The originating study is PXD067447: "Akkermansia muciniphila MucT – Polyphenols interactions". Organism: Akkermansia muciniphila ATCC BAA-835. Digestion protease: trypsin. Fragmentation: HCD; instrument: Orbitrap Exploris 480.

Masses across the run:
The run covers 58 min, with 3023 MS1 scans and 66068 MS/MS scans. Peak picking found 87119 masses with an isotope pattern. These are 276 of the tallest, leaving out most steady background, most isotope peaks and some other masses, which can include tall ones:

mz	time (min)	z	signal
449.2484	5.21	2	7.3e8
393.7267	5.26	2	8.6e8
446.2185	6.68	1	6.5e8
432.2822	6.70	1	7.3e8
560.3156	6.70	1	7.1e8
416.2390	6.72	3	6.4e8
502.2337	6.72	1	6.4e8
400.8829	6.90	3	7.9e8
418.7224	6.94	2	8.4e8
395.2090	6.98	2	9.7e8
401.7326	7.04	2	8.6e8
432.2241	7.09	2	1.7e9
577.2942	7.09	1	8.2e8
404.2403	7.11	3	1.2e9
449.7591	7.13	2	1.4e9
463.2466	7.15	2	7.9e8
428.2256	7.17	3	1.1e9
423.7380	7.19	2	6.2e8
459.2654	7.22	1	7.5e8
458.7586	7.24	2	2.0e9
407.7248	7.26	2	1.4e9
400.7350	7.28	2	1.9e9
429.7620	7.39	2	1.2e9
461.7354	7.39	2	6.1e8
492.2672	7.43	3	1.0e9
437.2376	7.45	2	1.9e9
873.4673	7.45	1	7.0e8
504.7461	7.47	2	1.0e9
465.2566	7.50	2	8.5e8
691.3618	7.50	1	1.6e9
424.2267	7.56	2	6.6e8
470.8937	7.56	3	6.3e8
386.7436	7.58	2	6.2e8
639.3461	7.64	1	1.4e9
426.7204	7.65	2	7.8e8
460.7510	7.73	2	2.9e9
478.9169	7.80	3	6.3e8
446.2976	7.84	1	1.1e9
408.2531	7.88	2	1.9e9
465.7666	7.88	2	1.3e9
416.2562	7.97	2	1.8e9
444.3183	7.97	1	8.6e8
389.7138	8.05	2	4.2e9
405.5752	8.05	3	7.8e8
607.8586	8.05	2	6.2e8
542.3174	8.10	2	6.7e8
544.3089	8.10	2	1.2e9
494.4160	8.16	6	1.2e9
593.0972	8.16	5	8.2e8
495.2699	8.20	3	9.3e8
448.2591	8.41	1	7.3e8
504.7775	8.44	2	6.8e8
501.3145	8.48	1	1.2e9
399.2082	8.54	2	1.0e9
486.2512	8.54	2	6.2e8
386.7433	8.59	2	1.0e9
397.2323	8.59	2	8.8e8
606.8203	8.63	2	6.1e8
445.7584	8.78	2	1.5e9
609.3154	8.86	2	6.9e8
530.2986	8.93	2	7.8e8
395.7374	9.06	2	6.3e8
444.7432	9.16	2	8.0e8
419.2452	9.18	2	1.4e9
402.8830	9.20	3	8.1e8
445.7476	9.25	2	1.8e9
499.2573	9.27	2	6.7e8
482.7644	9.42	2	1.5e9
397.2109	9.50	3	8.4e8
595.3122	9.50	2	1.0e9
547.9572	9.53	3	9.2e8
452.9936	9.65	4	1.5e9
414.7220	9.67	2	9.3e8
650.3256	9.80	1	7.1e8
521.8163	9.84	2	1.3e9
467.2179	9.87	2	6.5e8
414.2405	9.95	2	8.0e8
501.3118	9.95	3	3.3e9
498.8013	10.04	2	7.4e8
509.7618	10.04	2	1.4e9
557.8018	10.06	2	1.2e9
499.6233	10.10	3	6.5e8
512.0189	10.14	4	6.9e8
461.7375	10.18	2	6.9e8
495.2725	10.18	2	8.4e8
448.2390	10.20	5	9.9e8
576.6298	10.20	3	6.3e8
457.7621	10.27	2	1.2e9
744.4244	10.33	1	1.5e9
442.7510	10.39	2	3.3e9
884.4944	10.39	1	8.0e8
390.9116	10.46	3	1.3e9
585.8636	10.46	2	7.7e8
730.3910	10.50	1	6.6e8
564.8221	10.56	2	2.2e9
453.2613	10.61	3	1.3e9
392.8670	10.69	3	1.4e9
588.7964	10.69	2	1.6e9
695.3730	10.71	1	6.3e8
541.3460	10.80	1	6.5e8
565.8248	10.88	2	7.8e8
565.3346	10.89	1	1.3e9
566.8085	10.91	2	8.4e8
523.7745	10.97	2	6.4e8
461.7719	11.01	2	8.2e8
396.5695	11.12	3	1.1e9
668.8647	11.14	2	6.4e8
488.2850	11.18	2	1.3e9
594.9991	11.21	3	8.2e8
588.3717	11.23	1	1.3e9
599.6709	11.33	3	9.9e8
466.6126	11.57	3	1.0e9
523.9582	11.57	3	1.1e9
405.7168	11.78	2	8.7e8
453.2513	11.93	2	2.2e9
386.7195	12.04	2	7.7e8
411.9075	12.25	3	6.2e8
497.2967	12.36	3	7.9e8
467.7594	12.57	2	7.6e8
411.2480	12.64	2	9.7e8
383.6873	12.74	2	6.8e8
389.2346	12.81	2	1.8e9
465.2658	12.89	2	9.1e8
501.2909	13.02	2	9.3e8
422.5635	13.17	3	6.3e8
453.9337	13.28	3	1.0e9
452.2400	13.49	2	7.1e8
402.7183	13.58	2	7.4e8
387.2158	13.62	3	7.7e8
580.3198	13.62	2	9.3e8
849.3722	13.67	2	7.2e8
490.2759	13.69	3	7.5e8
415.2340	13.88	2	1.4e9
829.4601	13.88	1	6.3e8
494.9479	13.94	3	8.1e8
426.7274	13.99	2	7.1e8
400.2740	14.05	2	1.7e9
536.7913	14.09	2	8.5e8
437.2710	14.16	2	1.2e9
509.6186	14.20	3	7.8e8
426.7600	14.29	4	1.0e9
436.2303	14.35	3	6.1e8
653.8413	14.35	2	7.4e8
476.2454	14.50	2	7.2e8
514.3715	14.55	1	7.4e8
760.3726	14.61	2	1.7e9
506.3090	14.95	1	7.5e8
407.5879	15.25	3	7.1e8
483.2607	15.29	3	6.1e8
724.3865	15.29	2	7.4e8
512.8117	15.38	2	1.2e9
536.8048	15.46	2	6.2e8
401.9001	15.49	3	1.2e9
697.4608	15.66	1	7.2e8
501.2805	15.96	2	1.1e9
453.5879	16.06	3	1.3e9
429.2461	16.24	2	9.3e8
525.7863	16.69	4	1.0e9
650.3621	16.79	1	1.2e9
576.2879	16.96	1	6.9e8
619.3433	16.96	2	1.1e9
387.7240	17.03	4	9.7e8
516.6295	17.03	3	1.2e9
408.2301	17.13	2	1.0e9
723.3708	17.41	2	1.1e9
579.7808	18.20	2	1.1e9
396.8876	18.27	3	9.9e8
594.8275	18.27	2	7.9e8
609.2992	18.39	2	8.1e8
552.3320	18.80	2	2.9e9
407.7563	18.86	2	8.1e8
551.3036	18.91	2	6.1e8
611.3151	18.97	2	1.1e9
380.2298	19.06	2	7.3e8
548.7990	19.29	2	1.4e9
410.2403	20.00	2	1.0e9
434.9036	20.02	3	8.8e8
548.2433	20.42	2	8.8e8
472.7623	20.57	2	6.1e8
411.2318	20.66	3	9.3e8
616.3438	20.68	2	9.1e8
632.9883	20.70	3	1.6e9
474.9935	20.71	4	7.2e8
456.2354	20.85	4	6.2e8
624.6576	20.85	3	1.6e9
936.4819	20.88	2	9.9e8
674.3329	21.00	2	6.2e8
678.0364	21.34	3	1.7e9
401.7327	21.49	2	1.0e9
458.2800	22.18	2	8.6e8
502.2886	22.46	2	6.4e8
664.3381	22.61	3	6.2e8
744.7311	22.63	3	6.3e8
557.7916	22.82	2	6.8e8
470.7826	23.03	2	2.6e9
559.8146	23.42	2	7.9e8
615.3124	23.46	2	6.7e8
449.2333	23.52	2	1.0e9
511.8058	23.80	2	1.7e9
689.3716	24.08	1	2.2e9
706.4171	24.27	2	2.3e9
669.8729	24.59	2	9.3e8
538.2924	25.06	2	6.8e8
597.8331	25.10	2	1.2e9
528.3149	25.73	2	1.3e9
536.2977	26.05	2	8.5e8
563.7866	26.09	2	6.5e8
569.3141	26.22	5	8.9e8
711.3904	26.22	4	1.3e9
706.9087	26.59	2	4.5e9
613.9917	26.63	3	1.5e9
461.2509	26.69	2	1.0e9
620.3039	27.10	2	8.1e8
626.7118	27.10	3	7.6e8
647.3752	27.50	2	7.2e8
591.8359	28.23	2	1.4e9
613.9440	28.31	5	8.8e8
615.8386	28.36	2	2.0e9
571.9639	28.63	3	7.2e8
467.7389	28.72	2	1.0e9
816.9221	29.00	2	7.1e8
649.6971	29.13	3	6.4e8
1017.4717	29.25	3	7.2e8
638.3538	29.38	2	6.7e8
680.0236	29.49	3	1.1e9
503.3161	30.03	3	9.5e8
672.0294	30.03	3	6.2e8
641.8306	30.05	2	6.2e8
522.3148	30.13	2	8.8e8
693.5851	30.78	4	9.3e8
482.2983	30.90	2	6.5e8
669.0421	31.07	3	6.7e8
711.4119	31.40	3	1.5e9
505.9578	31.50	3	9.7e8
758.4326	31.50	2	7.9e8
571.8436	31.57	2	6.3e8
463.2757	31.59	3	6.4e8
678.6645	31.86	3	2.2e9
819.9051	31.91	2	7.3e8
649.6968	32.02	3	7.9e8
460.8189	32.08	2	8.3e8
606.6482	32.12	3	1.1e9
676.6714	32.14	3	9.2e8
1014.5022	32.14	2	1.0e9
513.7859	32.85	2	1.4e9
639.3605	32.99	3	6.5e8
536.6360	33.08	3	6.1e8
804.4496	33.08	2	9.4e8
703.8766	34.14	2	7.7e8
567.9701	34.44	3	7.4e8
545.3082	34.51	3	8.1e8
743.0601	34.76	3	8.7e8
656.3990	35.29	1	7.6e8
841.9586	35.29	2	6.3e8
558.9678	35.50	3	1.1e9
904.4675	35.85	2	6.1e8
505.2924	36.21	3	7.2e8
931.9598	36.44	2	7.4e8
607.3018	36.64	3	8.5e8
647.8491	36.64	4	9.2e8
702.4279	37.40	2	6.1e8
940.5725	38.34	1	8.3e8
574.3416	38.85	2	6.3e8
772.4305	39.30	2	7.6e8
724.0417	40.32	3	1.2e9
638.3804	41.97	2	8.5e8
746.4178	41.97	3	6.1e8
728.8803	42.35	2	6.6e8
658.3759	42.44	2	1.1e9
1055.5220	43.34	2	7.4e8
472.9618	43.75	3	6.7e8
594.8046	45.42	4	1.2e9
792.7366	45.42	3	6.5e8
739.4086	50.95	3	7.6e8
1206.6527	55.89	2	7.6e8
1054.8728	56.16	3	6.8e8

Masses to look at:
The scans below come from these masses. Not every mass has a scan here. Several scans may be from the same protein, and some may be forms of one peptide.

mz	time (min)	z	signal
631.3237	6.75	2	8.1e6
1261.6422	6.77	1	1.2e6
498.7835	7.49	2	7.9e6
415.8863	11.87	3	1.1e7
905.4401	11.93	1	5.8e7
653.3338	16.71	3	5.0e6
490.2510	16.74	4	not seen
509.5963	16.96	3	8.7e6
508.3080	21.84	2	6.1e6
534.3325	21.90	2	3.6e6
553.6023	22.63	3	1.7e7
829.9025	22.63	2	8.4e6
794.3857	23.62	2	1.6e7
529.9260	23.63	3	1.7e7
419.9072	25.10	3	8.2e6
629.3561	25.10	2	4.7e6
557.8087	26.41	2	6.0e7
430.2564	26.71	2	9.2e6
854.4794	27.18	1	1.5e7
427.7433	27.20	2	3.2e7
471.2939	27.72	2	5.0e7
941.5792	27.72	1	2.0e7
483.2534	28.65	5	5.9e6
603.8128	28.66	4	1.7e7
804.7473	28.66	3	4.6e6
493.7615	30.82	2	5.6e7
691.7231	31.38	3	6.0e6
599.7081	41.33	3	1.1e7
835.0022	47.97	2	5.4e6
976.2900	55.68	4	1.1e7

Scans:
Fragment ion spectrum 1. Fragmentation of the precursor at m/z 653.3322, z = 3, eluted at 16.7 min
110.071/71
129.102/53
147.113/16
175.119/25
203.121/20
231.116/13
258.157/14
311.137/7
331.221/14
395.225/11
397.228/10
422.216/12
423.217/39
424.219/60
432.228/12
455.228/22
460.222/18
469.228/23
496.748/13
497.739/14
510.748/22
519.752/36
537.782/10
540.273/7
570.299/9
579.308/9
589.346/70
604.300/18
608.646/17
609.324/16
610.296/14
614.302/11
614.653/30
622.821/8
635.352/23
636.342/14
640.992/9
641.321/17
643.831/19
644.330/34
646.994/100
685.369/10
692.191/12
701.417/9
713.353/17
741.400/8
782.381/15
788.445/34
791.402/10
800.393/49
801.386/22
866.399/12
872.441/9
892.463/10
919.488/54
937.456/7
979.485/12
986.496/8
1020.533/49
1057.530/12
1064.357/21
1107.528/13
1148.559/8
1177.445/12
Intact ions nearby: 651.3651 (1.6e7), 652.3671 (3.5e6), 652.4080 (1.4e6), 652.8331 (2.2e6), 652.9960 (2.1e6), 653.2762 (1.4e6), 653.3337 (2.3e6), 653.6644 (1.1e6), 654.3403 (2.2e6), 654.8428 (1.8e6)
Peptide call: DGDRVAVSHTMSLRPGMK picked at isotope +1 (confidence 0.90)
Protein: Efflux transporter, RND family, MFP subunit (Amuc_0889, B2UQI7)
Identified fragments:
646.994: parent-H2O+++
110.071: H immonium
919.488: y8
129.102: y1-H2O
800.393: b8
1020.533: y9
519.752: b10++
788.445: y7
614.653: y17+++
469.228: b9++
510.748: b10-H2O++
460.222: b9-H2O++
713.353: b7
147.113: y1
782.381: b8-H2O
432.228: y4
614.302: y11-NH3++
701.417: y6
570.299: y10-H2O++
579.308: y10++
622.821: y11++
937.456: b9

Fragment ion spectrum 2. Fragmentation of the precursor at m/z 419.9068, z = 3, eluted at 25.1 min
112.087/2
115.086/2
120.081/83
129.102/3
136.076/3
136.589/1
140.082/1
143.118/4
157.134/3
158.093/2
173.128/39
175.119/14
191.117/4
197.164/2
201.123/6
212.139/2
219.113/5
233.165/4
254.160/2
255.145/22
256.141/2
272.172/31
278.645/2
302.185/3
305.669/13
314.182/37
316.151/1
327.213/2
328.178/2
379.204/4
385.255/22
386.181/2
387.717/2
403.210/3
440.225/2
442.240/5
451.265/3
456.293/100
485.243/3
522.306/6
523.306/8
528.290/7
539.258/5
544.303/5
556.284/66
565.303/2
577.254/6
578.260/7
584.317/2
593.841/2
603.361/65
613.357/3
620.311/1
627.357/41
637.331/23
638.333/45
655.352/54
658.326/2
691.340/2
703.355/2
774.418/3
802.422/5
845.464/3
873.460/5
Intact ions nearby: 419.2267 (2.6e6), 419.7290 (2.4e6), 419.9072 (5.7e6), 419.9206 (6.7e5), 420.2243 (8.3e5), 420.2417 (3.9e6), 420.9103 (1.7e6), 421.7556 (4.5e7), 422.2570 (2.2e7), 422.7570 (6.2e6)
Peptide call: AVRDNVFAIPR (confidence 0.99)
Protein: Efflux transporter, RND family, MFP subunit (Amuc_0889, B2UQI7)
Identified fragments:
456.293: y4
120.081: F immonium
556.284: b5
603.361: y5
655.352: b6
627.357: a6
272.172: y2
385.255: y3
255.145: y2-NH3
175.119: y1
528.290: a5
544.303: y9++
873.460: b8
219.113: internal-FA
802.422: b7
442.240: b4
539.258: b5-NH3
143.118: a2
191.117: internal-FA-CO
485.243: internal-VRDN
845.464: a8
302.185: y5++
593.841: y10++
278.645: b5++
386.181: internal-RDN
158.093: y1-NH3
254.160: y2-H2O
328.178: b6++
112.087: R-NH3 immonium
327.213: b3
136.589: y2++
Likely interfering peptide: SLDAYLR, charge 2, m/z 419.23; its peaks: b2 201.123, b3 316.151, y3 451.265, y4 522.306, y5 637.331

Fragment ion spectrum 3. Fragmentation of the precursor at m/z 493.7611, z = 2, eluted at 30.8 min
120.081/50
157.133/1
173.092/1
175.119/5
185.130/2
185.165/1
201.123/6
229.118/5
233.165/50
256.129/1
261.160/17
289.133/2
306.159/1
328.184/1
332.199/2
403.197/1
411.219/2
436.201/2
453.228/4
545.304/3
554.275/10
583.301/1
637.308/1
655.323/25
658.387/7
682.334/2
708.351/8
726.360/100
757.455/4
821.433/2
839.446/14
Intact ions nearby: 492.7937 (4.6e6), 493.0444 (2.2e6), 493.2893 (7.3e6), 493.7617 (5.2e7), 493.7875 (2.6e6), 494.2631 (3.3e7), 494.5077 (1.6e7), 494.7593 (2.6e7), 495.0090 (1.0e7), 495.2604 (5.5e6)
Peptide call: FLATTFMR (confidence 0.99)
Protein: DNA-directed RNA polymerase subunit beta (rpoB, B2UQY2)
Identified fragments:
726.360: y6
120.081: F immonium
233.165: a2
655.323: y5
261.160: b2
839.446: y7
554.275: y4
708.351: y6-H2O
175.119: y1
453.228: y3
289.133: y2-NH3
411.219: y7-H2O++
332.199: b3
821.433: y7-H2O
436.201: y3-NH3
185.130: internal-LA
157.133: internal-LA-CO
306.159: y2
637.308: y5-H2O
173.092: internal-AT
Likely interfering peptide: DLVLQELR, charge 2, m/z 493.29; its peaks: b2 229.118, b3 328.184, y4 545.304, y5 658.387, y6 757.455

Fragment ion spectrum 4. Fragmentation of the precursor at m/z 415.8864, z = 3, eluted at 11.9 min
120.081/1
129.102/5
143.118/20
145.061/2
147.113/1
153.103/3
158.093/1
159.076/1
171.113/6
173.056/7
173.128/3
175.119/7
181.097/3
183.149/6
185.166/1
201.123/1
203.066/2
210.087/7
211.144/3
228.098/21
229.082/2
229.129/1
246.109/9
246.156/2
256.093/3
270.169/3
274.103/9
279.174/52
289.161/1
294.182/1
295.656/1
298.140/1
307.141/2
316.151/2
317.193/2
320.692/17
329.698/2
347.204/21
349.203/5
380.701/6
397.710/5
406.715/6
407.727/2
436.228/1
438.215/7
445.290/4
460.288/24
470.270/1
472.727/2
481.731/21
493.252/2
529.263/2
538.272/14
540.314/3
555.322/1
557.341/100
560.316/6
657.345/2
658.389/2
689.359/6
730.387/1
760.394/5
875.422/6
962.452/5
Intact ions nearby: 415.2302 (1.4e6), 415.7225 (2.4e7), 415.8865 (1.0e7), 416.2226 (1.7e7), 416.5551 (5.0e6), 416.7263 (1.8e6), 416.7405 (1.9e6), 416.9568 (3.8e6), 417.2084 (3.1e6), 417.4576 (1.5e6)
Peptide call: AVLSDAEDKAAR (confidence 0.99)
Protein: Efflux transporter, RND family, MFP subunit (Amuc_0889, B2UQI7)
Identified fragments:
481.731: y9++
143.118: a2
538.272: y10++
175.119: y1
438.215: y8++
171.113: b2
380.701: y7++
560.316: y5
689.359: y6
875.422: y8
760.394: y7
962.452: y9
445.290: y4
153.103: b2-H2O
529.263: y10-H2O++
246.156: y2
472.727: y9-H2O++
317.193: y3
316.151: internal-LSD
158.093: y1-NH3
298.140: internal-LSD-H2O
229.129: y2-NH3
Likely interfering peptide: DGTPLTAR, charge 2, m/z 415.72; its peaks: b2 173.056, b3 274.103, y3 347.204, y4 460.288, y5 557.341, y6 658.389

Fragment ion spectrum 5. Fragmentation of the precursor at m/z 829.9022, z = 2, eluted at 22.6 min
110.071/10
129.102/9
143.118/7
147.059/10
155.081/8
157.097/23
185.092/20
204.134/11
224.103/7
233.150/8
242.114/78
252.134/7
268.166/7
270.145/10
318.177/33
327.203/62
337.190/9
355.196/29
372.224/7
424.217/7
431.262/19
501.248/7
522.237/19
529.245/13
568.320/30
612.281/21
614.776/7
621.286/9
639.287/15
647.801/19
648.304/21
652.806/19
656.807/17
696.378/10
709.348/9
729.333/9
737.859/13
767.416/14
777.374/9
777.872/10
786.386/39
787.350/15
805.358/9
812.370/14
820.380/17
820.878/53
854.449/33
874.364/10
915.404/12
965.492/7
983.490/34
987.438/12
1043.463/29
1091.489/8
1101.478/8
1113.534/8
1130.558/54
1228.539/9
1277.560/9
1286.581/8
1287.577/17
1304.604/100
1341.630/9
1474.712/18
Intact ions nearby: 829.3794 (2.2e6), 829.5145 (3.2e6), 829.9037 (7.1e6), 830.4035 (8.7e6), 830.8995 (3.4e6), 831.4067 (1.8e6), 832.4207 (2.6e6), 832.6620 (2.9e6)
Peptide call: SPGIC[+71.0371]FESAQHLNGK (confidence 0.90)
Protein: DNA-directed RNA polymerase subunit beta (rpoB, B2UQY2)
Identified fragments:
1304.604: y11
242.114: b3
327.203: a4
1130.558: y10
786.386: y14++
983.490: y9
854.449: y8
318.177: y3
568.320: y5
355.196: b4
157.097: a2
185.092: b2
431.262: y4
652.806: y11++
1474.712: y13
1287.577: y11-NH3
787.350: b7-H2O
767.416: y7
737.859: y13++
529.245: b5
204.134: y2
696.378: y6
110.071: H immonium
777.872: y14-NH3++
1341.630: b12
805.358: b7
709.348: y12++
129.102: y1-H2O
1228.539: b11
777.374: y14-H2O++
337.190: b4-H2O
155.081: internal-PG
1113.534: y10-NH3
1091.489: b10
614.776: b11++
268.166: internal-PGI
224.103: b3-H2O
501.248: a5

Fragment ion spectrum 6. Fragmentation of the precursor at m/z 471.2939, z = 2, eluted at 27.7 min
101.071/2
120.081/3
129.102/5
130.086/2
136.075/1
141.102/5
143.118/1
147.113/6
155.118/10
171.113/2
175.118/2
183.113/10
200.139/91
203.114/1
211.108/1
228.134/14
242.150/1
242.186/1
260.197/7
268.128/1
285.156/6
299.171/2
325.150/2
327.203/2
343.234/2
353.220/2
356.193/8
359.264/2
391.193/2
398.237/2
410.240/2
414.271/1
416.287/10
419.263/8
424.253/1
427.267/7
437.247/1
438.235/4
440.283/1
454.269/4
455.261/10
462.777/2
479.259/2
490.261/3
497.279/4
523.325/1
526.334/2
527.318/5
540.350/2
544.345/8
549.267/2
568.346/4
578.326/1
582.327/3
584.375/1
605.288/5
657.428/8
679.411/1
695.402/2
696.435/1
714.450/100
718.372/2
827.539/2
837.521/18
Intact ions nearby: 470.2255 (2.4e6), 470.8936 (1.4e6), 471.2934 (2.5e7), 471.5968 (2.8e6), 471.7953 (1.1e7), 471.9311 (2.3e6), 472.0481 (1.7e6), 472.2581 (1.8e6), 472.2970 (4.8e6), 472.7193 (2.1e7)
Peptide call: NIGLQGVLK (confidence 0.99)
Protein: DNA-directed RNA polymerase subunit beta (rpoB, B2UQY2)
Identified fragments:
714.450: y7
200.139: a2
228.134: b2
416.287: y4
356.193: internal-GLQG
544.345: y5
657.428: y6
260.197: y2
285.156: b3
147.113: y1
527.318: y5-NH3
129.102: y1-H2O
299.171: internal-GLQ
827.539: y8
359.264: y3
130.086: y1-NH3
101.071: Q immonium
462.777: parent-NH3++
398.237: b4
171.113: internal-IG
414.271: y8++
268.128: b3-NH3
143.118: internal-IG-CO
242.186: y2-H2O
211.108: b2-NH3
242.150: internal-LQ

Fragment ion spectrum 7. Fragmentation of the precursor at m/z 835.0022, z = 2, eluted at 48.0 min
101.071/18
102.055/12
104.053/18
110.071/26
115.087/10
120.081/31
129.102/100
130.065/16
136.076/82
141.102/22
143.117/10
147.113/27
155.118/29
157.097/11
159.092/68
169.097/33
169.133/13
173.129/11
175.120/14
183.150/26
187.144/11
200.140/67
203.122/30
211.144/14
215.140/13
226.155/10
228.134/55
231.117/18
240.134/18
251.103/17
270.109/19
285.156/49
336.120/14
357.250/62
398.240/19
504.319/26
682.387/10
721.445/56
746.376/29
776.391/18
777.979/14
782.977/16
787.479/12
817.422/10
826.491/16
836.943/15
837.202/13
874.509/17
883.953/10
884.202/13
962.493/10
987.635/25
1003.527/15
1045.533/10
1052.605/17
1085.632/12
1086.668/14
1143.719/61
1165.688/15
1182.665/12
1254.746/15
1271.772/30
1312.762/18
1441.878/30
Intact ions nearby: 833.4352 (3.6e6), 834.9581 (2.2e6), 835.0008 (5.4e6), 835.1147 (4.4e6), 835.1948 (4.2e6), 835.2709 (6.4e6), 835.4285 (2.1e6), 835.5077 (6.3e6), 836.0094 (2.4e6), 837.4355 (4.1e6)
Relative to scan 6, this peptide measures about 727.42 Da heavier. The peaks in common include scan 6's b2, b3, b4 and y1. Moved by the same mass, divided by the ion's charge: that scan's y2 to 987.635 (y8 here), y4 to 1143.719 (y10 here), y5 to 1271.772 (y11 here), y7 to 1441.878 (y13 here), y8++ to 777.979 (y14++ here).
Peptide call: NIGLQGVLKEIFPIK (confidence 0.90)
Protein: DNA-directed RNA polymerase subunit beta (rpoB, B2UQY2)
Identified fragments:
129.102: y1-H2O
200.140: a2
357.250: y3
1143.719: y10
721.445: y13++
228.134: b2
285.156: b3
120.081: F immonium
1441.878: y13
1271.772: y11
147.113: y1
504.319: y4
183.150: internal-PI-CO
987.635: y8
398.240: b4
1312.762: b12
101.071: Q immonium
1052.605: b10
826.491: parent-NH3++
1165.688: b11
1254.746: y11-NH3
211.144: internal-PI
777.979: y14++
102.055: E immonium
157.097: internal-GV
682.387: b7

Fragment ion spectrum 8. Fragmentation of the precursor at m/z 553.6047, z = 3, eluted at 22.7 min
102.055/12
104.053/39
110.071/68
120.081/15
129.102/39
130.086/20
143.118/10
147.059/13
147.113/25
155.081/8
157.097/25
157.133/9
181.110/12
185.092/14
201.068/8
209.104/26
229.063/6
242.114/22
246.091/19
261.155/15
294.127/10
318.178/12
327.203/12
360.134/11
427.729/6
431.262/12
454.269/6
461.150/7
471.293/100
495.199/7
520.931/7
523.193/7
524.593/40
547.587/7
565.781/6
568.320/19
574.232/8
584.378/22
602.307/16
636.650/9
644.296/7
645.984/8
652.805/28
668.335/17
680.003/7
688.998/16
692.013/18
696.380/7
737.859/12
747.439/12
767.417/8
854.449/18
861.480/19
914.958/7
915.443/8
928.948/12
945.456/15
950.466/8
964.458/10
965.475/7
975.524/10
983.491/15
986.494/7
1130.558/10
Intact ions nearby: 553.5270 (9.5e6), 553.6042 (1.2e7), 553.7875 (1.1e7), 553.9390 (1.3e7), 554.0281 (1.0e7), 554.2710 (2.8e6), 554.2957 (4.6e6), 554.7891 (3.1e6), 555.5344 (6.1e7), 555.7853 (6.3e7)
The same neutral mass as scan 5, at another charge and at about the same time. The peaks in common include scan 5's y5, y6, y7, y8, y9, y10, y11++ and y13++.
Peptide call: SPGIC[+71.0371]FESAQHLNGK (confidence 0.90)
Protein: DNA-directed RNA polymerase subunit beta (rpoB, B2UQY2)
Identified fragments:
110.071: H immonium
524.593: y14+++
129.102: y1-H2O
652.805: y11++
147.113: y1
157.097: a2
242.114: b3
130.086: y1-NH3
568.320: y5
854.449: y8
120.081: F immonium
983.491: y9
185.092: b2
431.262: y4
737.859: y13++
102.055: E immonium
318.178: y3
1130.558: y10
767.417: y7
965.475: y9-H2O
644.296: y11-NH3++
696.380: y6
427.729: y8++
565.781: y10++

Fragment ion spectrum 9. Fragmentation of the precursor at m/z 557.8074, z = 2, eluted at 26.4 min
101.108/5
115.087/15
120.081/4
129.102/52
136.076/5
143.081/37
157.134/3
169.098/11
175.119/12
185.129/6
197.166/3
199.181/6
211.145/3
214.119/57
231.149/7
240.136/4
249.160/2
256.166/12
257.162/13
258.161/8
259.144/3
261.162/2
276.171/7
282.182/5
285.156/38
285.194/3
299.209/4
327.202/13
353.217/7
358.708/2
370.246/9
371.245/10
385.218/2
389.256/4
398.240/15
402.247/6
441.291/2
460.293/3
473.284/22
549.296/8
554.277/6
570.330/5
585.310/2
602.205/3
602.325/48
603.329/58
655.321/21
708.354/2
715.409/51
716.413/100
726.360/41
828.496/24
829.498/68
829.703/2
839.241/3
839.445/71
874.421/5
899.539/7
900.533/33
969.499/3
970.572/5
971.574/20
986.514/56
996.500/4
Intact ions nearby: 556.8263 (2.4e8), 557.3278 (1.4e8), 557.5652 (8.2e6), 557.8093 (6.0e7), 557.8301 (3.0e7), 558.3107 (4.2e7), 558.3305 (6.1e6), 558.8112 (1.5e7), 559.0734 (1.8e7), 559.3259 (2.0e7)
Against scan 3, the neutral mass is about 128.09 Da heavier. The peaks in common include that scan's y1, y4, y5, y6 and y7. Shifted by that mass: that scan's b2 to 389.256 (b3 here), b3 to 460.293 (b4 here).
Peptide call: KFLATTFMR (confidence 0.99)
Protein: DNA-directed RNA polymerase subunit beta (rpoB, B2UQY2)
Identified fragments:
839.445: y7
986.514: y8
726.360: y6
655.321: y5
175.119: y1
371.245: b3-H2O
258.161: b2-H2O
549.296: parent-NH3++
276.171: b2
554.277: y4
101.108: a1
389.256: b3
120.081: F immonium
259.144: b2-NH3
460.293: b4
708.354: y6-H2O

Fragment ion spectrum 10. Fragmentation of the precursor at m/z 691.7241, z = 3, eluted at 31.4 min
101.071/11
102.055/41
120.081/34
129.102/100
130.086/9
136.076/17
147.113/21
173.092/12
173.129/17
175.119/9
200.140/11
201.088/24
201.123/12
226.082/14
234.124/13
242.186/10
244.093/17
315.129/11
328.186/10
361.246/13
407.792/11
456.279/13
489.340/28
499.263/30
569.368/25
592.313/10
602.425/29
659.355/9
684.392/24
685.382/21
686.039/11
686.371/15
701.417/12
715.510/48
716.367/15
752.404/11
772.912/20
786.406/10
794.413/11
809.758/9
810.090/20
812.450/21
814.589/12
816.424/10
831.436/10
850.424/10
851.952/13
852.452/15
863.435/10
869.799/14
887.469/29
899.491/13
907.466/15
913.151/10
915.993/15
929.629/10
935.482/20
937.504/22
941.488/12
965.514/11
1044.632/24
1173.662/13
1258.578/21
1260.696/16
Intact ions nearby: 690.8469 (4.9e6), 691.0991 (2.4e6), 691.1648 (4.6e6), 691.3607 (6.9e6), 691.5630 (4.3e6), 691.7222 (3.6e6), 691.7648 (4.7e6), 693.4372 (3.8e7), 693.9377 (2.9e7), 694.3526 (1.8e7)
Peptide call: KIDVIDQSEDDVLIKTLK picked at isotope +1 (confidence 0.99)
Protein: DNA-directed RNA polymerase subunit beta (rpoB, B2UQY2)
Identified fragments:
129.102: y1-H2O
715.510: y6
102.055: E immonium
602.425: y5
489.340: y4
569.368: b5
684.392: b6
1044.632: y9
1258.578: b11
147.113: y1
685.382: parent-H2O+++
812.450: b7
1260.696: y11
686.371: y12-NH3++
915.993: y16++
907.466: y16-NH3++
361.246: y3
899.491: b8
456.279: b4
1173.662: y10
814.589: y7
101.071: Q immonium
407.792: y7++
752.404: y13++
328.186: internal-IDV
242.186: b2
130.086: y1-NH3

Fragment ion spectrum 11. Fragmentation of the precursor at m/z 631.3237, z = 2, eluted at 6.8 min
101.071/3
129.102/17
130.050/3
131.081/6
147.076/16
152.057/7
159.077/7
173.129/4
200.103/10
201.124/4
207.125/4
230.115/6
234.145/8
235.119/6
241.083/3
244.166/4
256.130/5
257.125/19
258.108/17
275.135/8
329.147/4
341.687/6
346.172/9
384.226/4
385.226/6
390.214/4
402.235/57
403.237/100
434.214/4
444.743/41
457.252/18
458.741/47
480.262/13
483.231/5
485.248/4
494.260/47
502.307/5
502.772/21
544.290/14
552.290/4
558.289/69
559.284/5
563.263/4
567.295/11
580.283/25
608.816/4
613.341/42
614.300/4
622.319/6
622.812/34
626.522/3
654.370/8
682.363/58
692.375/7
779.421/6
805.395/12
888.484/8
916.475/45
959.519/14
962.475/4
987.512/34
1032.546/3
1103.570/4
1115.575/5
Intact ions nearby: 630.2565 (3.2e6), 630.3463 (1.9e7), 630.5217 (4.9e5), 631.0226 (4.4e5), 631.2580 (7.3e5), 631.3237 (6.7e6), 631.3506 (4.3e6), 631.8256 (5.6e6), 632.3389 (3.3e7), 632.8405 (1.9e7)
Peptide call: SAAARPQPHAQQ (confidence 0.99)
Protein: Efflux transporter, RND family, MFP subunit (Amuc_0889, B2UQI7)
Identified fragments:
558.289: b11++
682.363: b7
458.741: b9++
494.260: b10++
916.475: b9
987.512: b10
622.812: parent-NH3++
580.283: y5
257.125: y2-H2O
457.252: b5
258.108: y2-NH3
147.076: y1
959.519: a10
805.395: y7
200.103: internal-AQ
346.172: y3
275.135: y2
888.484: a9
654.370: a7
159.077: b2
779.421: b8
622.319: parent-H2O++
131.081: a2
341.687: b7++
230.115: b3
235.119: internal-PH
483.231: y4
1115.575: b11
390.214: b8++
434.214: internal-QPHA
329.147: y3-NH3
207.125: internal-PH-CO
552.290: y10++
1103.570: y10
101.071: Q immonium
130.050: y1-NH3

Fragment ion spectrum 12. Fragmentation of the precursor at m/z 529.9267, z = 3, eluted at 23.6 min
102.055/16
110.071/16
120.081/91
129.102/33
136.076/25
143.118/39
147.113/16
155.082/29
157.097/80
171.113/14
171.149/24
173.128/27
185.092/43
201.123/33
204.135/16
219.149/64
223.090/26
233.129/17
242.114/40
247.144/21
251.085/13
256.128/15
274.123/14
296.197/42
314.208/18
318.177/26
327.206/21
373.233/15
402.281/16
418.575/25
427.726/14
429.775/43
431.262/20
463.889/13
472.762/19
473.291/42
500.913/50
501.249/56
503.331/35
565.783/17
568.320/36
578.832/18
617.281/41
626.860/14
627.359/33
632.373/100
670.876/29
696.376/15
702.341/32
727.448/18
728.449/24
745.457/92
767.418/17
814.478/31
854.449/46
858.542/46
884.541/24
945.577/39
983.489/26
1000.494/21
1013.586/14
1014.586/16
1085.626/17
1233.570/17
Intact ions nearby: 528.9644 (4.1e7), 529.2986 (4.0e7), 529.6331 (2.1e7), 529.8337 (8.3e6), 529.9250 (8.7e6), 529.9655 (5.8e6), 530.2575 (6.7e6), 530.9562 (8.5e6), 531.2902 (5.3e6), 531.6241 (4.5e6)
Compared with scan 5, this peptide measures about 71.03 Da lighter. The peaks in common include scan 5's y2, y3, y4, y5, y6, y7, y8 and y9. Shifted by that mass, divided by the ion's charge: scan 5's y11 to 1233.570, y13++ to 702.341.
Peptide call: SPGICFESAQHLNGK (confidence 0.99)
Protein: DNA-directed RNA polymerase subunit beta (rpoB, B2UQY2)
Identified fragments:
120.081: F immonium
157.097: a2
501.249: y14+++ 13C
500.913: y14+++
854.449: y8
185.092: b2
242.114: b3
568.320: y5
129.102: y1-H2O
702.341: y13++
983.489: y9
318.177: y3
431.262: y4
565.783: y10++
1233.570: y11
767.418: y7
110.071: H immonium
147.113: y1
204.135: y2
102.055: E immonium
696.376: y6
274.123: internal-GIC
427.726: y8++
Likely interfering peptide: LSLLETVRK, charge 2, m/z 529.83; its peaks: b2 201.123, b3 314.208, y3 402.281, y4 503.331, y5 632.373, y6 745.457, y7 858.542, y8 945.577

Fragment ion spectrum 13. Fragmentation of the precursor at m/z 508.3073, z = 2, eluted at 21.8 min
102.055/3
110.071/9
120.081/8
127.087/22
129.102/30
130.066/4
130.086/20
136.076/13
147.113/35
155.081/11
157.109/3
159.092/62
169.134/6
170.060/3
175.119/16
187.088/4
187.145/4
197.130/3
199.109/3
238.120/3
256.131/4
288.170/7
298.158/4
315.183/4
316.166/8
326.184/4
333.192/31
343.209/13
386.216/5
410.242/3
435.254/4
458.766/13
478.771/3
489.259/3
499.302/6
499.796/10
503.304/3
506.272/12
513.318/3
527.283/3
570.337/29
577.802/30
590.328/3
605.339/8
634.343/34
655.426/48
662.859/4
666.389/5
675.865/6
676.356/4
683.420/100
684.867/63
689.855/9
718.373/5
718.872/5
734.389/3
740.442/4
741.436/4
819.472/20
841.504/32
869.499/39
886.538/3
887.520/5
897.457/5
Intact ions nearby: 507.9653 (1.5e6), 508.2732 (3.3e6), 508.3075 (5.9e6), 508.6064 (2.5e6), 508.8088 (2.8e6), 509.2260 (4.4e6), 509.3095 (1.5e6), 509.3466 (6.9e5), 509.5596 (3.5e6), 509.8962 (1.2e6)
Peptide call: RAVVSGLWK (confidence 0.99)
Protein: Efflux transporter, RND family, MFP subunit (Amuc_0889, B2UQI7)
Identified fragments:
683.420: b7
159.092: W immonium
655.426: a7
869.499: b8
147.113: y1
841.504: a8
333.192: y2
129.102: y1-H2O
570.337: b6
130.086: y1-NH3
499.796: parent-NH3++
316.166: y2-NH3
499.302: parent-H2O++
666.389: b7-NH3
435.254: b8++
315.183: y2-H2O
590.328: y5
513.318: b5

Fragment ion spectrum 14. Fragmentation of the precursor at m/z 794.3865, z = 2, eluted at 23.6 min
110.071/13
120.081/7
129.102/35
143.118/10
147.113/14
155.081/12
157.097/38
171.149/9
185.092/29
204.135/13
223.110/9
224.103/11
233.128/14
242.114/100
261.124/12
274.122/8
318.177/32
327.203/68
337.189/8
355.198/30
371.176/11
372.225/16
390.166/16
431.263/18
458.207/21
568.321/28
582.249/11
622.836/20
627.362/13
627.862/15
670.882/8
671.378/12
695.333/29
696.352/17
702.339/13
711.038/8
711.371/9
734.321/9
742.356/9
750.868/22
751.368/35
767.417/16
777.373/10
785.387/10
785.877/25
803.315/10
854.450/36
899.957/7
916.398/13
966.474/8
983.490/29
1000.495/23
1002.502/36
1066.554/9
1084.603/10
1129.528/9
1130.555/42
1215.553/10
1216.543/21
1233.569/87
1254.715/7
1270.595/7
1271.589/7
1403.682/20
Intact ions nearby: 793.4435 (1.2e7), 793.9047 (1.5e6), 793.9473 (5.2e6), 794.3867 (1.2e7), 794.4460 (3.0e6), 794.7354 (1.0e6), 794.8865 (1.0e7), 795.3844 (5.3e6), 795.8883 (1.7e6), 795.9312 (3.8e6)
The same neutral mass as scan 12, in a different charge state and at about the same time. Shared peaks include that scan's y3, y4, y5, y7, y8, y9, y11 and y13++.
Peptide call: SPGICFESAQHLNGK (confidence 0.99)
Protein: DNA-directed RNA polymerase subunit beta (rpoB, B2UQY2)
Identified fragments:
242.114: b3
1233.569: y11
327.203: a4
1130.555: y10
157.097: a2
854.450: y8
751.368: y14++ 13C
129.102: y1-H2O
318.177: y3
355.198: b4
983.490: y9
185.092: b2
568.321: y5
785.877: parent-NH3++
750.868: y14++
458.207: b5
1216.543: y11-NH3
1403.682: y13
431.263: y4
767.417: y7
147.113: y1
204.135: y2
110.071: H immonium
702.339: y13++
155.081: internal-PG
371.176: internal-PGIC
224.103: b3-H2O
1215.553: y11-H2O
734.321: b7
742.356: y14-NH3++
274.122: internal-GIC
337.189: b4-H2O
966.474: y9-NH3
1271.589: b12 13C
1270.595: b12
120.081: F immonium

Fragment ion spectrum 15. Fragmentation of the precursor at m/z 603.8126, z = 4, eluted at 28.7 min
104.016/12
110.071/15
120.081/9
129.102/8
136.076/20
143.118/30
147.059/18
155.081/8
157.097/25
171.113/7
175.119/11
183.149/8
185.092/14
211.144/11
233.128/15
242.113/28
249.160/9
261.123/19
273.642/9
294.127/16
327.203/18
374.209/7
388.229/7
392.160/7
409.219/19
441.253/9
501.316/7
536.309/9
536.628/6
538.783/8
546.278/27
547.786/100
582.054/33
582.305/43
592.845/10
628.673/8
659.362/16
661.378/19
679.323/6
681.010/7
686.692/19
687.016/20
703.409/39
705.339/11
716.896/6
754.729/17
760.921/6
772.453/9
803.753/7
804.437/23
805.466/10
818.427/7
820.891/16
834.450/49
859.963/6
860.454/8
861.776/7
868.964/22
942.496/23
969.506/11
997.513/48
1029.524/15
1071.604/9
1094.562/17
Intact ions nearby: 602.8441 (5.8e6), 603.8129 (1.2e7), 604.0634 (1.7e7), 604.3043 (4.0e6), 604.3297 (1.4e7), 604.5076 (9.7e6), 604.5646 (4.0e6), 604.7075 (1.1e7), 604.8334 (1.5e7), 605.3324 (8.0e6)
Compared with scan 8, this peptide measures about 753.43 Da heavier. Recurring here: scan 8's b2 and b3. Shifted by that mass, divided by the ion's charge: that scan's y3 to 1071.604 (y9 here), y8++ to 804.437 (y14++ here), y10++ to 942.496 (y16++ here), y11++ to 1029.524 (y17++ here).
Peptide call: SPGIC[+71.0371]FESAQHLNGKLLHSFR (confidence 0.90)
Protein: DNA-directed RNA polymerase subunit beta (rpoB, B2UQY2)
Identified fragments:
582.305: y20++++ 13C
582.054: y20++++
242.113: b3
546.278: y4
157.097: a2
804.437: y14++
942.496: y16++
868.964: y15++
686.692: y17+++
661.378: y11++
409.219: y3
659.362: y5
820.891: b15++
1029.524: y17++
110.071: H immonium
185.092: b2
175.119: y1
592.845: y10++
772.453: y6
1071.604: y9
273.642: y4++
536.309: y9++
441.253: y11+++
120.081: F immonium
860.454: y15-NH3++
628.673: y16+++
716.896: y12-NH3++
760.921: y13++
536.628: y14+++
859.963: y15-H2O++

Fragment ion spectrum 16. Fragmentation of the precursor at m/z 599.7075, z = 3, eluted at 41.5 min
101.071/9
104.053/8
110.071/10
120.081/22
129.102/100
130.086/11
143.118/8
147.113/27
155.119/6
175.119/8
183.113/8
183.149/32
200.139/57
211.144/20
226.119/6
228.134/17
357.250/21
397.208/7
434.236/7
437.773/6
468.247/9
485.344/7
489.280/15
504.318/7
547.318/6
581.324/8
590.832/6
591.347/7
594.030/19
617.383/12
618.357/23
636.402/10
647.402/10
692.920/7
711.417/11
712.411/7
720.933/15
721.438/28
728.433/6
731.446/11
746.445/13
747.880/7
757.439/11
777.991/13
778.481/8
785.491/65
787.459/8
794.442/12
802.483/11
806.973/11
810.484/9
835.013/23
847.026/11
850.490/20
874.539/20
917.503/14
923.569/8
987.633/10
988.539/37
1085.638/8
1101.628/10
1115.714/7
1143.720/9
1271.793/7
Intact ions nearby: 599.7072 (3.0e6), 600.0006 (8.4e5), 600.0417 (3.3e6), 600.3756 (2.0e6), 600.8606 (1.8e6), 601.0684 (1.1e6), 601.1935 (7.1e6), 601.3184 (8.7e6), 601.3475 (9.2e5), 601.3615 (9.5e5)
Against scan 7, the neutral mass is about 128.11 Da heavier. The peaks in common include scan 7's y1, y3, y4, y8, y10, y11, y13++ and y14++. Moved by the same mass: that scan's b7 to 810.484 (b8 here).
Peptide call: KNIGLQGVLKEIFPIK (confidence 0.99)
Protein: DNA-directed RNA polymerase subunit beta (rpoB, B2UQY2)
Identified fragments:
129.102: y1-H2O
721.438: y13++
147.113: y1
835.013: y15++
120.081: F immonium
357.250: y3
874.539: y7
594.030: parent-NH3+++
720.933: b13++
746.445: y6
777.991: y14++
711.417: b7
130.086: y1-NH3
636.402: y11++
987.633: y8
647.402: b12++
101.071: Q immonium
1143.720: y10
810.484: b8
923.569: b9
1271.793: y11
692.920: y12++
504.318: y4
712.411: b13-NH3++
728.433: y6-H2O
226.119: b2-NH3
437.773: y7++

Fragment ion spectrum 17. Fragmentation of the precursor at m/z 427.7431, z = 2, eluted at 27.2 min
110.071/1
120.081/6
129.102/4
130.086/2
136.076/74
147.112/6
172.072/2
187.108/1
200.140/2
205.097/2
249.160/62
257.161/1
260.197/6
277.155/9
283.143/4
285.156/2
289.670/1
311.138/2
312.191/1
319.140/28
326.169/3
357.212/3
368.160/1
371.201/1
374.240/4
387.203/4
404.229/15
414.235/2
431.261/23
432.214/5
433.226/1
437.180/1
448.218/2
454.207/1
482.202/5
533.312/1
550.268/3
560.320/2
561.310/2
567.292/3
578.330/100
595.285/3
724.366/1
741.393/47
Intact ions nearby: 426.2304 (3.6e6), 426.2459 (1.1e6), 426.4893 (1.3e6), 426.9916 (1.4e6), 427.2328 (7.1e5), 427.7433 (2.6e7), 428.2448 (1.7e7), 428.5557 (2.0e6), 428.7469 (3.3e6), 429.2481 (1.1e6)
Peptide call: LYFGNIK (confidence 0.99)
Protein: DNA-directed RNA polymerase subunit beta (rpoB, B2UQY2)
Identified fragments:
578.330: y5
136.076: Y immonium
249.160: a2
741.393: y6
319.140: internal-FGN
431.261: y4
277.155: b2
260.197: y2
120.081: F immonium
147.112: y1
482.202: internal-YFGN
374.240: y3
129.102: y1-H2O
283.143: internal-YF-CO
567.292: a5
595.285: b5
357.212: y3-NH3
311.138: internal-YF
414.235: y4-NH3
172.072: internal-GN
205.097: internal-FG
130.086: y1-NH3
285.156: internal-GNI
724.366: y6-NH3
371.201: y6++
368.160: internal-YFG
289.670: y5++

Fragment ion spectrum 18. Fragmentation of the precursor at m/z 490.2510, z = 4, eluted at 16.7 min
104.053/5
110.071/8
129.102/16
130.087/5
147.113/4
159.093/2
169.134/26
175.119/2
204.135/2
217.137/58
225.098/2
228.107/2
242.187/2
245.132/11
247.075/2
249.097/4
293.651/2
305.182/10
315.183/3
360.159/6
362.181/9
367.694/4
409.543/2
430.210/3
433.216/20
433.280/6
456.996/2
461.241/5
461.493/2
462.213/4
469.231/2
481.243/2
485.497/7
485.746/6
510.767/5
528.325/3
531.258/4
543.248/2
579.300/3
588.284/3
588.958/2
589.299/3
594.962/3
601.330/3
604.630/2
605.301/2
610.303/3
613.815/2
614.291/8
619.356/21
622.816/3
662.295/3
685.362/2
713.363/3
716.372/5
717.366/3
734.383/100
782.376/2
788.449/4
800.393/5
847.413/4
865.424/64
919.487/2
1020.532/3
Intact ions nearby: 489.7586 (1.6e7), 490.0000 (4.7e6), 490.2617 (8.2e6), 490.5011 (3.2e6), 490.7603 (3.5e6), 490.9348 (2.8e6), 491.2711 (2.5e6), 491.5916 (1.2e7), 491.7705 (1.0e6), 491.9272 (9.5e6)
Peptide call: DGDRVAVSHTMSLRPGMK picked at isotope +1 (confidence 0.90)
Protein: Efflux transporter, RND family, MFP subunit (Amuc_0889, B2UQI7)
Identified fragments:
129.102: y1-H2O
614.291: b6
110.071: H immonium
485.497: parent-H2O++++
485.746: parent-NH3++++
461.241: y17++++
800.393: b8
130.087: y1-NH3
510.767: y9++
104.053: M immonium
788.449: y7
147.113: y1
713.363: b7
579.300: y10++
622.816: y11++
1020.532: y9
543.248: b5
461.493: y17++++ 13C
782.376: b8-H2O
613.815: y11-H2O++
469.231: b9++
685.362: a7
919.487: y8

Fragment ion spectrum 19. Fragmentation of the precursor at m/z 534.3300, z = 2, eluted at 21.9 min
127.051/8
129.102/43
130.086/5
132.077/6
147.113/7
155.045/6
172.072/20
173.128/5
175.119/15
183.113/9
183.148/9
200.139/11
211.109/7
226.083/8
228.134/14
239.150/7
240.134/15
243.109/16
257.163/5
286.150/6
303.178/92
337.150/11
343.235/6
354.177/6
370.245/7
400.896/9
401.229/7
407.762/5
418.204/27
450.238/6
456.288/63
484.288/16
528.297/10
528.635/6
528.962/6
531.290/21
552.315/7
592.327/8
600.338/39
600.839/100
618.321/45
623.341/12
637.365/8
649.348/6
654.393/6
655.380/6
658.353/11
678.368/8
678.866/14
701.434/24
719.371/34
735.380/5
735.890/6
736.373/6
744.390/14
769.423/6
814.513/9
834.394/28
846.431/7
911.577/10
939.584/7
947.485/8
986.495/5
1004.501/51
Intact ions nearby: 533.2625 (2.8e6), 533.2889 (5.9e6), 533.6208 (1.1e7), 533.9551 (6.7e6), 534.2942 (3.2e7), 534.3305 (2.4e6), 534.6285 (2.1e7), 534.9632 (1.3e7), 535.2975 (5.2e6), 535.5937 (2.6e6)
Peptide call: GVPLGEIKVR (confidence 0.90)
Protein: Efflux transporter, RND family, MFP subunit (Amuc_0889, B2UQI7)
Identified fragments:
456.288: y8++
129.102: a2
701.434: y6
175.119: y1
911.577: y8
814.513: y7
407.762: y7++
257.163: y2-NH3
Likely interfering peptide: INQKLGLDTSLDQR, charge 3, m/z 534.29; its peaks: b2 228.134, y2 303.178, y3 418.204, b4 484.288, y4 531.290, y5 618.321, b6 654.393, y6 719.371, y7 834.394, y8 947.485, y9 1004.501

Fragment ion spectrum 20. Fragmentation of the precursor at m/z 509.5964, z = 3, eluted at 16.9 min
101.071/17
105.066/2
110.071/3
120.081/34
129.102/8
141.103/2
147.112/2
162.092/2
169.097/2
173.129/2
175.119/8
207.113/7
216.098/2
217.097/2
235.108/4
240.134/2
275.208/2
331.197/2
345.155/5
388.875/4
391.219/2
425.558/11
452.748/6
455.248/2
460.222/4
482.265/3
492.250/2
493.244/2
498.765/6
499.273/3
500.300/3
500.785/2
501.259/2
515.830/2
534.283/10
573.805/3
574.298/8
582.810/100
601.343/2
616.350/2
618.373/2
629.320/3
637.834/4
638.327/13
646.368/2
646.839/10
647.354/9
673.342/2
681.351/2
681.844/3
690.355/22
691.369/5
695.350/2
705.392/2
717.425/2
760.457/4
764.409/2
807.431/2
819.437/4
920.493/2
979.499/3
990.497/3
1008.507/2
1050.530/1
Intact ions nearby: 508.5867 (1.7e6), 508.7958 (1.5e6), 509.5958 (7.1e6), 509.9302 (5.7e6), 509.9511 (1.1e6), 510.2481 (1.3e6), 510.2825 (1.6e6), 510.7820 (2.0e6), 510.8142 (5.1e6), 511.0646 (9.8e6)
Peptide call: FSQPASQYSSLRR (confidence 0.99)
Protein: Efflux transporter, RND family, MFP subunit (Amuc_0889, B2UQI7)
Identified fragments:
582.810: y10++
120.081: F immonium
690.355: y12++
101.071: Q immonium
638.327: y11-NH3++
534.283: y9++
646.839: y11++
574.298: y10-NH3++
175.119: y1
207.113: a2
498.765: y8++
345.155: b3-H2O
388.875: y10+++
460.222: b4
637.834: y11-H2O++
235.108: b2
573.805: y10-H2O++
681.844: y12-NH3++
979.499: y8-NH3
216.098: internal-SQ
681.351: y12-H2O++
217.097: b2-H2O
764.409: y6-NH3
141.103: internal-PA-CO
169.097: internal-PA
455.248: y7++
391.219: y6++
601.343: y5-NH3
618.373: y5
1050.530: y9-NH3

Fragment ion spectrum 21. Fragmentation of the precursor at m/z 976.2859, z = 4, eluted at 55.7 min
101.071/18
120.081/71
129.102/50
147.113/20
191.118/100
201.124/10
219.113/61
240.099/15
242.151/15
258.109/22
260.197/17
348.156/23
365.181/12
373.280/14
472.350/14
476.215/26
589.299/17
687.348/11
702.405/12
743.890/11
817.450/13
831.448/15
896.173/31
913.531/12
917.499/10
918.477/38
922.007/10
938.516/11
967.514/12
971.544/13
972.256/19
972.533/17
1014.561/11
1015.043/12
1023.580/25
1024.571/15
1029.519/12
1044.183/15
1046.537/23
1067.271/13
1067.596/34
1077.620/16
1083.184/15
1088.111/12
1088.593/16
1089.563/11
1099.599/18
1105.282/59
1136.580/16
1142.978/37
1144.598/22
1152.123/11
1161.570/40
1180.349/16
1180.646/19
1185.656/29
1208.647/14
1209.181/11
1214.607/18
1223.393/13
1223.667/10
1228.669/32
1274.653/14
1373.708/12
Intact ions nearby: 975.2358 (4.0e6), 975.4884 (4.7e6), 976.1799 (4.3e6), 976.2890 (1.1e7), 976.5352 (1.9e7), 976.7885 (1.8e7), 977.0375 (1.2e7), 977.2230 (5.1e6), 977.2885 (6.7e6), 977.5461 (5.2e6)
Peptide call: AFEQLNMGVVRQLLQFGIKKIDVIDQSEDDVLIK (confidence 0.99)
Protein: DNA-directed RNA polymerase subunit beta (rpoB, B2UQY2)
Identified fragments:
191.118: a2
120.081: F immonium
219.113: b2
1105.282: y29+++
129.102: y1-H2O
1161.570: y10
918.477: y8
1142.978: y30+++
1067.596: b28+++
1228.669: y32+++
1185.656: y31+++
476.215: b4
1023.580: y27+++
348.156: b3
1046.537: y9
258.109: internal-EQ
147.113: y1
101.071: Q immonium
260.197: y2
589.299: b5
831.448: y7
1024.571: b27+++
242.151: internal-QL
240.099: internal-EQ-H2O
472.350: y4
373.280: y3
1208.647: y21++
1274.653: y11
971.544: y25+++
1067.271: y28+++
1088.111: y19++
1373.708: b12
702.405: y6
1029.519: y9-NH3
1014.561: y18++
743.890: b13++
1152.123: y20++
938.516: y24+++
687.348: b12++

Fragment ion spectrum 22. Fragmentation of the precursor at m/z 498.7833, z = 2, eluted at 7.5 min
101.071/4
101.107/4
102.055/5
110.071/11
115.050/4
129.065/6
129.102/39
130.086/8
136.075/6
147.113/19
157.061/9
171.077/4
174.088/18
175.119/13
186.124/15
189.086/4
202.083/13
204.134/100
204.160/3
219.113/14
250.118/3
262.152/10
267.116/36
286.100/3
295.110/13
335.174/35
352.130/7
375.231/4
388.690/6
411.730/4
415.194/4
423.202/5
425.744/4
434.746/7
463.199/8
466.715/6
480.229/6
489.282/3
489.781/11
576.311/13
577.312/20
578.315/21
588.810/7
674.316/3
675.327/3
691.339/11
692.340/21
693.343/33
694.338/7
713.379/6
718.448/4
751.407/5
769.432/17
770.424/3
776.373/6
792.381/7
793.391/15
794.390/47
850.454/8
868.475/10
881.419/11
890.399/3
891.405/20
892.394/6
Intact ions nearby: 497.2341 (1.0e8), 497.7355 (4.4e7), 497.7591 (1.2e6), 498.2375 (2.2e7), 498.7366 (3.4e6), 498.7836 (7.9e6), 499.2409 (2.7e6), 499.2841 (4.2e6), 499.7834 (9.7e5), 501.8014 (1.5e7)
Peptide call: GAVSIREHK (confidence 0.40)
Protein: Efflux transporter, RND family, MFP subunit (Amuc_0889, B2UQI7), if the peptide is right
Identified fragments:
129.102: y1-H2O
147.113: y1
769.432: y6
489.781: parent-H2O++
110.071: H immonium
850.454: b8
130.086: y1-NH3
129.065: b2
102.055: E immonium
425.744: y7-H2O++
101.071: a2
101.107: K immonium

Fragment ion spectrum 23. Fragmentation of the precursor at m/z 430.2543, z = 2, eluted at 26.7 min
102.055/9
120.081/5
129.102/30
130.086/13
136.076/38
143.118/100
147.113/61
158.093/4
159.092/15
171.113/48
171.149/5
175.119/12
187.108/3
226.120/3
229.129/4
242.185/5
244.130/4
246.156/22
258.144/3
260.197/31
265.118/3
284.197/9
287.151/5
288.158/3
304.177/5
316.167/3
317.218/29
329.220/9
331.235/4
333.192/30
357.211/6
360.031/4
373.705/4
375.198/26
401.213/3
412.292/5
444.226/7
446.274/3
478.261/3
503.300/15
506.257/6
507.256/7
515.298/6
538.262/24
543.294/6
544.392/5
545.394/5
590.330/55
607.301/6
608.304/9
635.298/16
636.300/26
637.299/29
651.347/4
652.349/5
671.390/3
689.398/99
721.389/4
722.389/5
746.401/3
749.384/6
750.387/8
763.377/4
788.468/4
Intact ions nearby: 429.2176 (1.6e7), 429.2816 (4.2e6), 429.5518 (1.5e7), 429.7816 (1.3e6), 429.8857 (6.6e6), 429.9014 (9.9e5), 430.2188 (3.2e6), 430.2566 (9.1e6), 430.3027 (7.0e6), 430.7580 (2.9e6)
Relative to scan 13, this peptide measures about 156.11 Da lighter. Recurring here: scan 13's y1, y2 and y5. Moved by the same mass: that scan's b5 to 357.211 (b4 here).
Peptide call: AVVSGLWK (confidence 0.99)
Protein: Efflux transporter, RND family, MFP subunit (Amuc_0889, B2UQI7)
Identified fragments:
143.118: a2
689.398: y6
147.113: y1
590.330: y5
171.113: b2
129.102: y1-H2O
333.192: y2
503.300: y4
159.092: W immonium
130.086: y1-NH3
329.220: a4
444.226: internal-SGLW
357.211: b4
242.185: a3
244.130: internal-VSG
788.468: y7
258.144: internal-SGL
187.108: internal-VS
226.120: internal-VSG-H2O
316.167: y2-NH3
671.390: y6-H2O
446.274: y3
Likely interfering peptide: FRMAELYEAR, charge 3, m/z 429.22; its peaks: y1 175.119, y2 246.156, b2 304.177, y3 375.198, b4 506.257, y4 538.262, b5 635.298, y5 651.347

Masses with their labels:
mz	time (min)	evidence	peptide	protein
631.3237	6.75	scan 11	SAAARPQPHAQQ	Efflux transporter, RND family, MFP subunit (B2UQI7)
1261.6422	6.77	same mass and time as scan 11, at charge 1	SAAARPQPHAQQ	Efflux transporter, RND family, MFP subunit (B2UQI7)
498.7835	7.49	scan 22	GAVSIREHK (only a guess)	Efflux transporter, RND family, MFP subunit (B2UQI7), if the peptide is right
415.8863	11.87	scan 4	AVLSDAEDKAAR	Efflux transporter, RND family, MFP subunit (B2UQI7)
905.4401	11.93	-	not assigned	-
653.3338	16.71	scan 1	DGDRVAVSHTMSLRPGMK picked at isotope +1	Efflux transporter, RND family, MFP subunit (B2UQI7)
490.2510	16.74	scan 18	DGDRVAVSHTMSLRPGMK picked at isotope +1	Efflux transporter, RND family, MFP subunit (B2UQI7)
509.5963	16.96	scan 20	FSQPASQYSSLRR	Efflux transporter, RND family, MFP subunit (B2UQI7)
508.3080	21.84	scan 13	RAVVSGLWK	Efflux transporter, RND family, MFP subunit (B2UQI7)
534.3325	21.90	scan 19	GVPLGEIKVR	Efflux transporter, RND family, MFP subunit (B2UQI7)
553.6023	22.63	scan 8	SPGIC[+71.0371]FESAQHLNGK	rpoB
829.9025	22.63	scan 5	SPGIC[+71.0371]FESAQHLNGK	rpoB
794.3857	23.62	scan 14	SPGICFESAQHLNGK	rpoB
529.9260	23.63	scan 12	SPGICFESAQHLNGK	rpoB
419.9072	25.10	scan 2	AVRDNVFAIPR	Efflux transporter, RND family, MFP subunit (B2UQI7)
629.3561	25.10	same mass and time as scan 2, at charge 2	AVRDNVFAIPR	Efflux transporter, RND family, MFP subunit (B2UQI7)
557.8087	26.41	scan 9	KFLATTFMR	rpoB
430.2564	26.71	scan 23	AVVSGLWK	Efflux transporter, RND family, MFP subunit (B2UQI7)
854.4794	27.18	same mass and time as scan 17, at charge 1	LYFGNIK	rpoB
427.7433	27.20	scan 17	LYFGNIK	rpoB
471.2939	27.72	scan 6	NIGLQGVLK	rpoB
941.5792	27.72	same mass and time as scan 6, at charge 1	NIGLQGVLK	rpoB
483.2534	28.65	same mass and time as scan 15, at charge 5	SPGIC[+71.0371]FESAQHLNGKLLHSFR	rpoB
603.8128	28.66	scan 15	SPGIC[+71.0371]FESAQHLNGKLLHSFR	rpoB
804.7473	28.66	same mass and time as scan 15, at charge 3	SPGIC[+71.0371]FESAQHLNGKLLHSFR	rpoB
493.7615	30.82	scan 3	FLATTFMR	rpoB
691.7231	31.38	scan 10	KIDVIDQSEDDVLIKTLK picked at isotope +1	rpoB
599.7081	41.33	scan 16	KNIGLQGVLKEIFPIK	rpoB
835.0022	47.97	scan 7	NIGLQGVLKEIFPIK	rpoB
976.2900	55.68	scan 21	AFEQLNMGVVRQLLQFGIKKIDVIDQSEDDVLIK	rpoB

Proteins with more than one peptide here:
- Scans 1, 2, 4, 11, 13, 18, 19, 20 and 23: 8 peptides of Efflux transporter, RND family, MFP subunit (Amuc_0889, B2UQI7). These scans cover residues 115-126, 214-244, 299-309, 353-370 and 373-384 of its 384 residues. Scan 22 may belong here too.
- Scans 3, 5, 6, 7, 8, 9, 10, 12, 14, 15, 16, 17 and 21: 10 peptides of DNA-directed RNA polymerase subunit beta (rpoB, B2UQY2). These scans cover residues 5-11, 41-56, 139-159, 190-198 and 248-284 of its 1312 residues.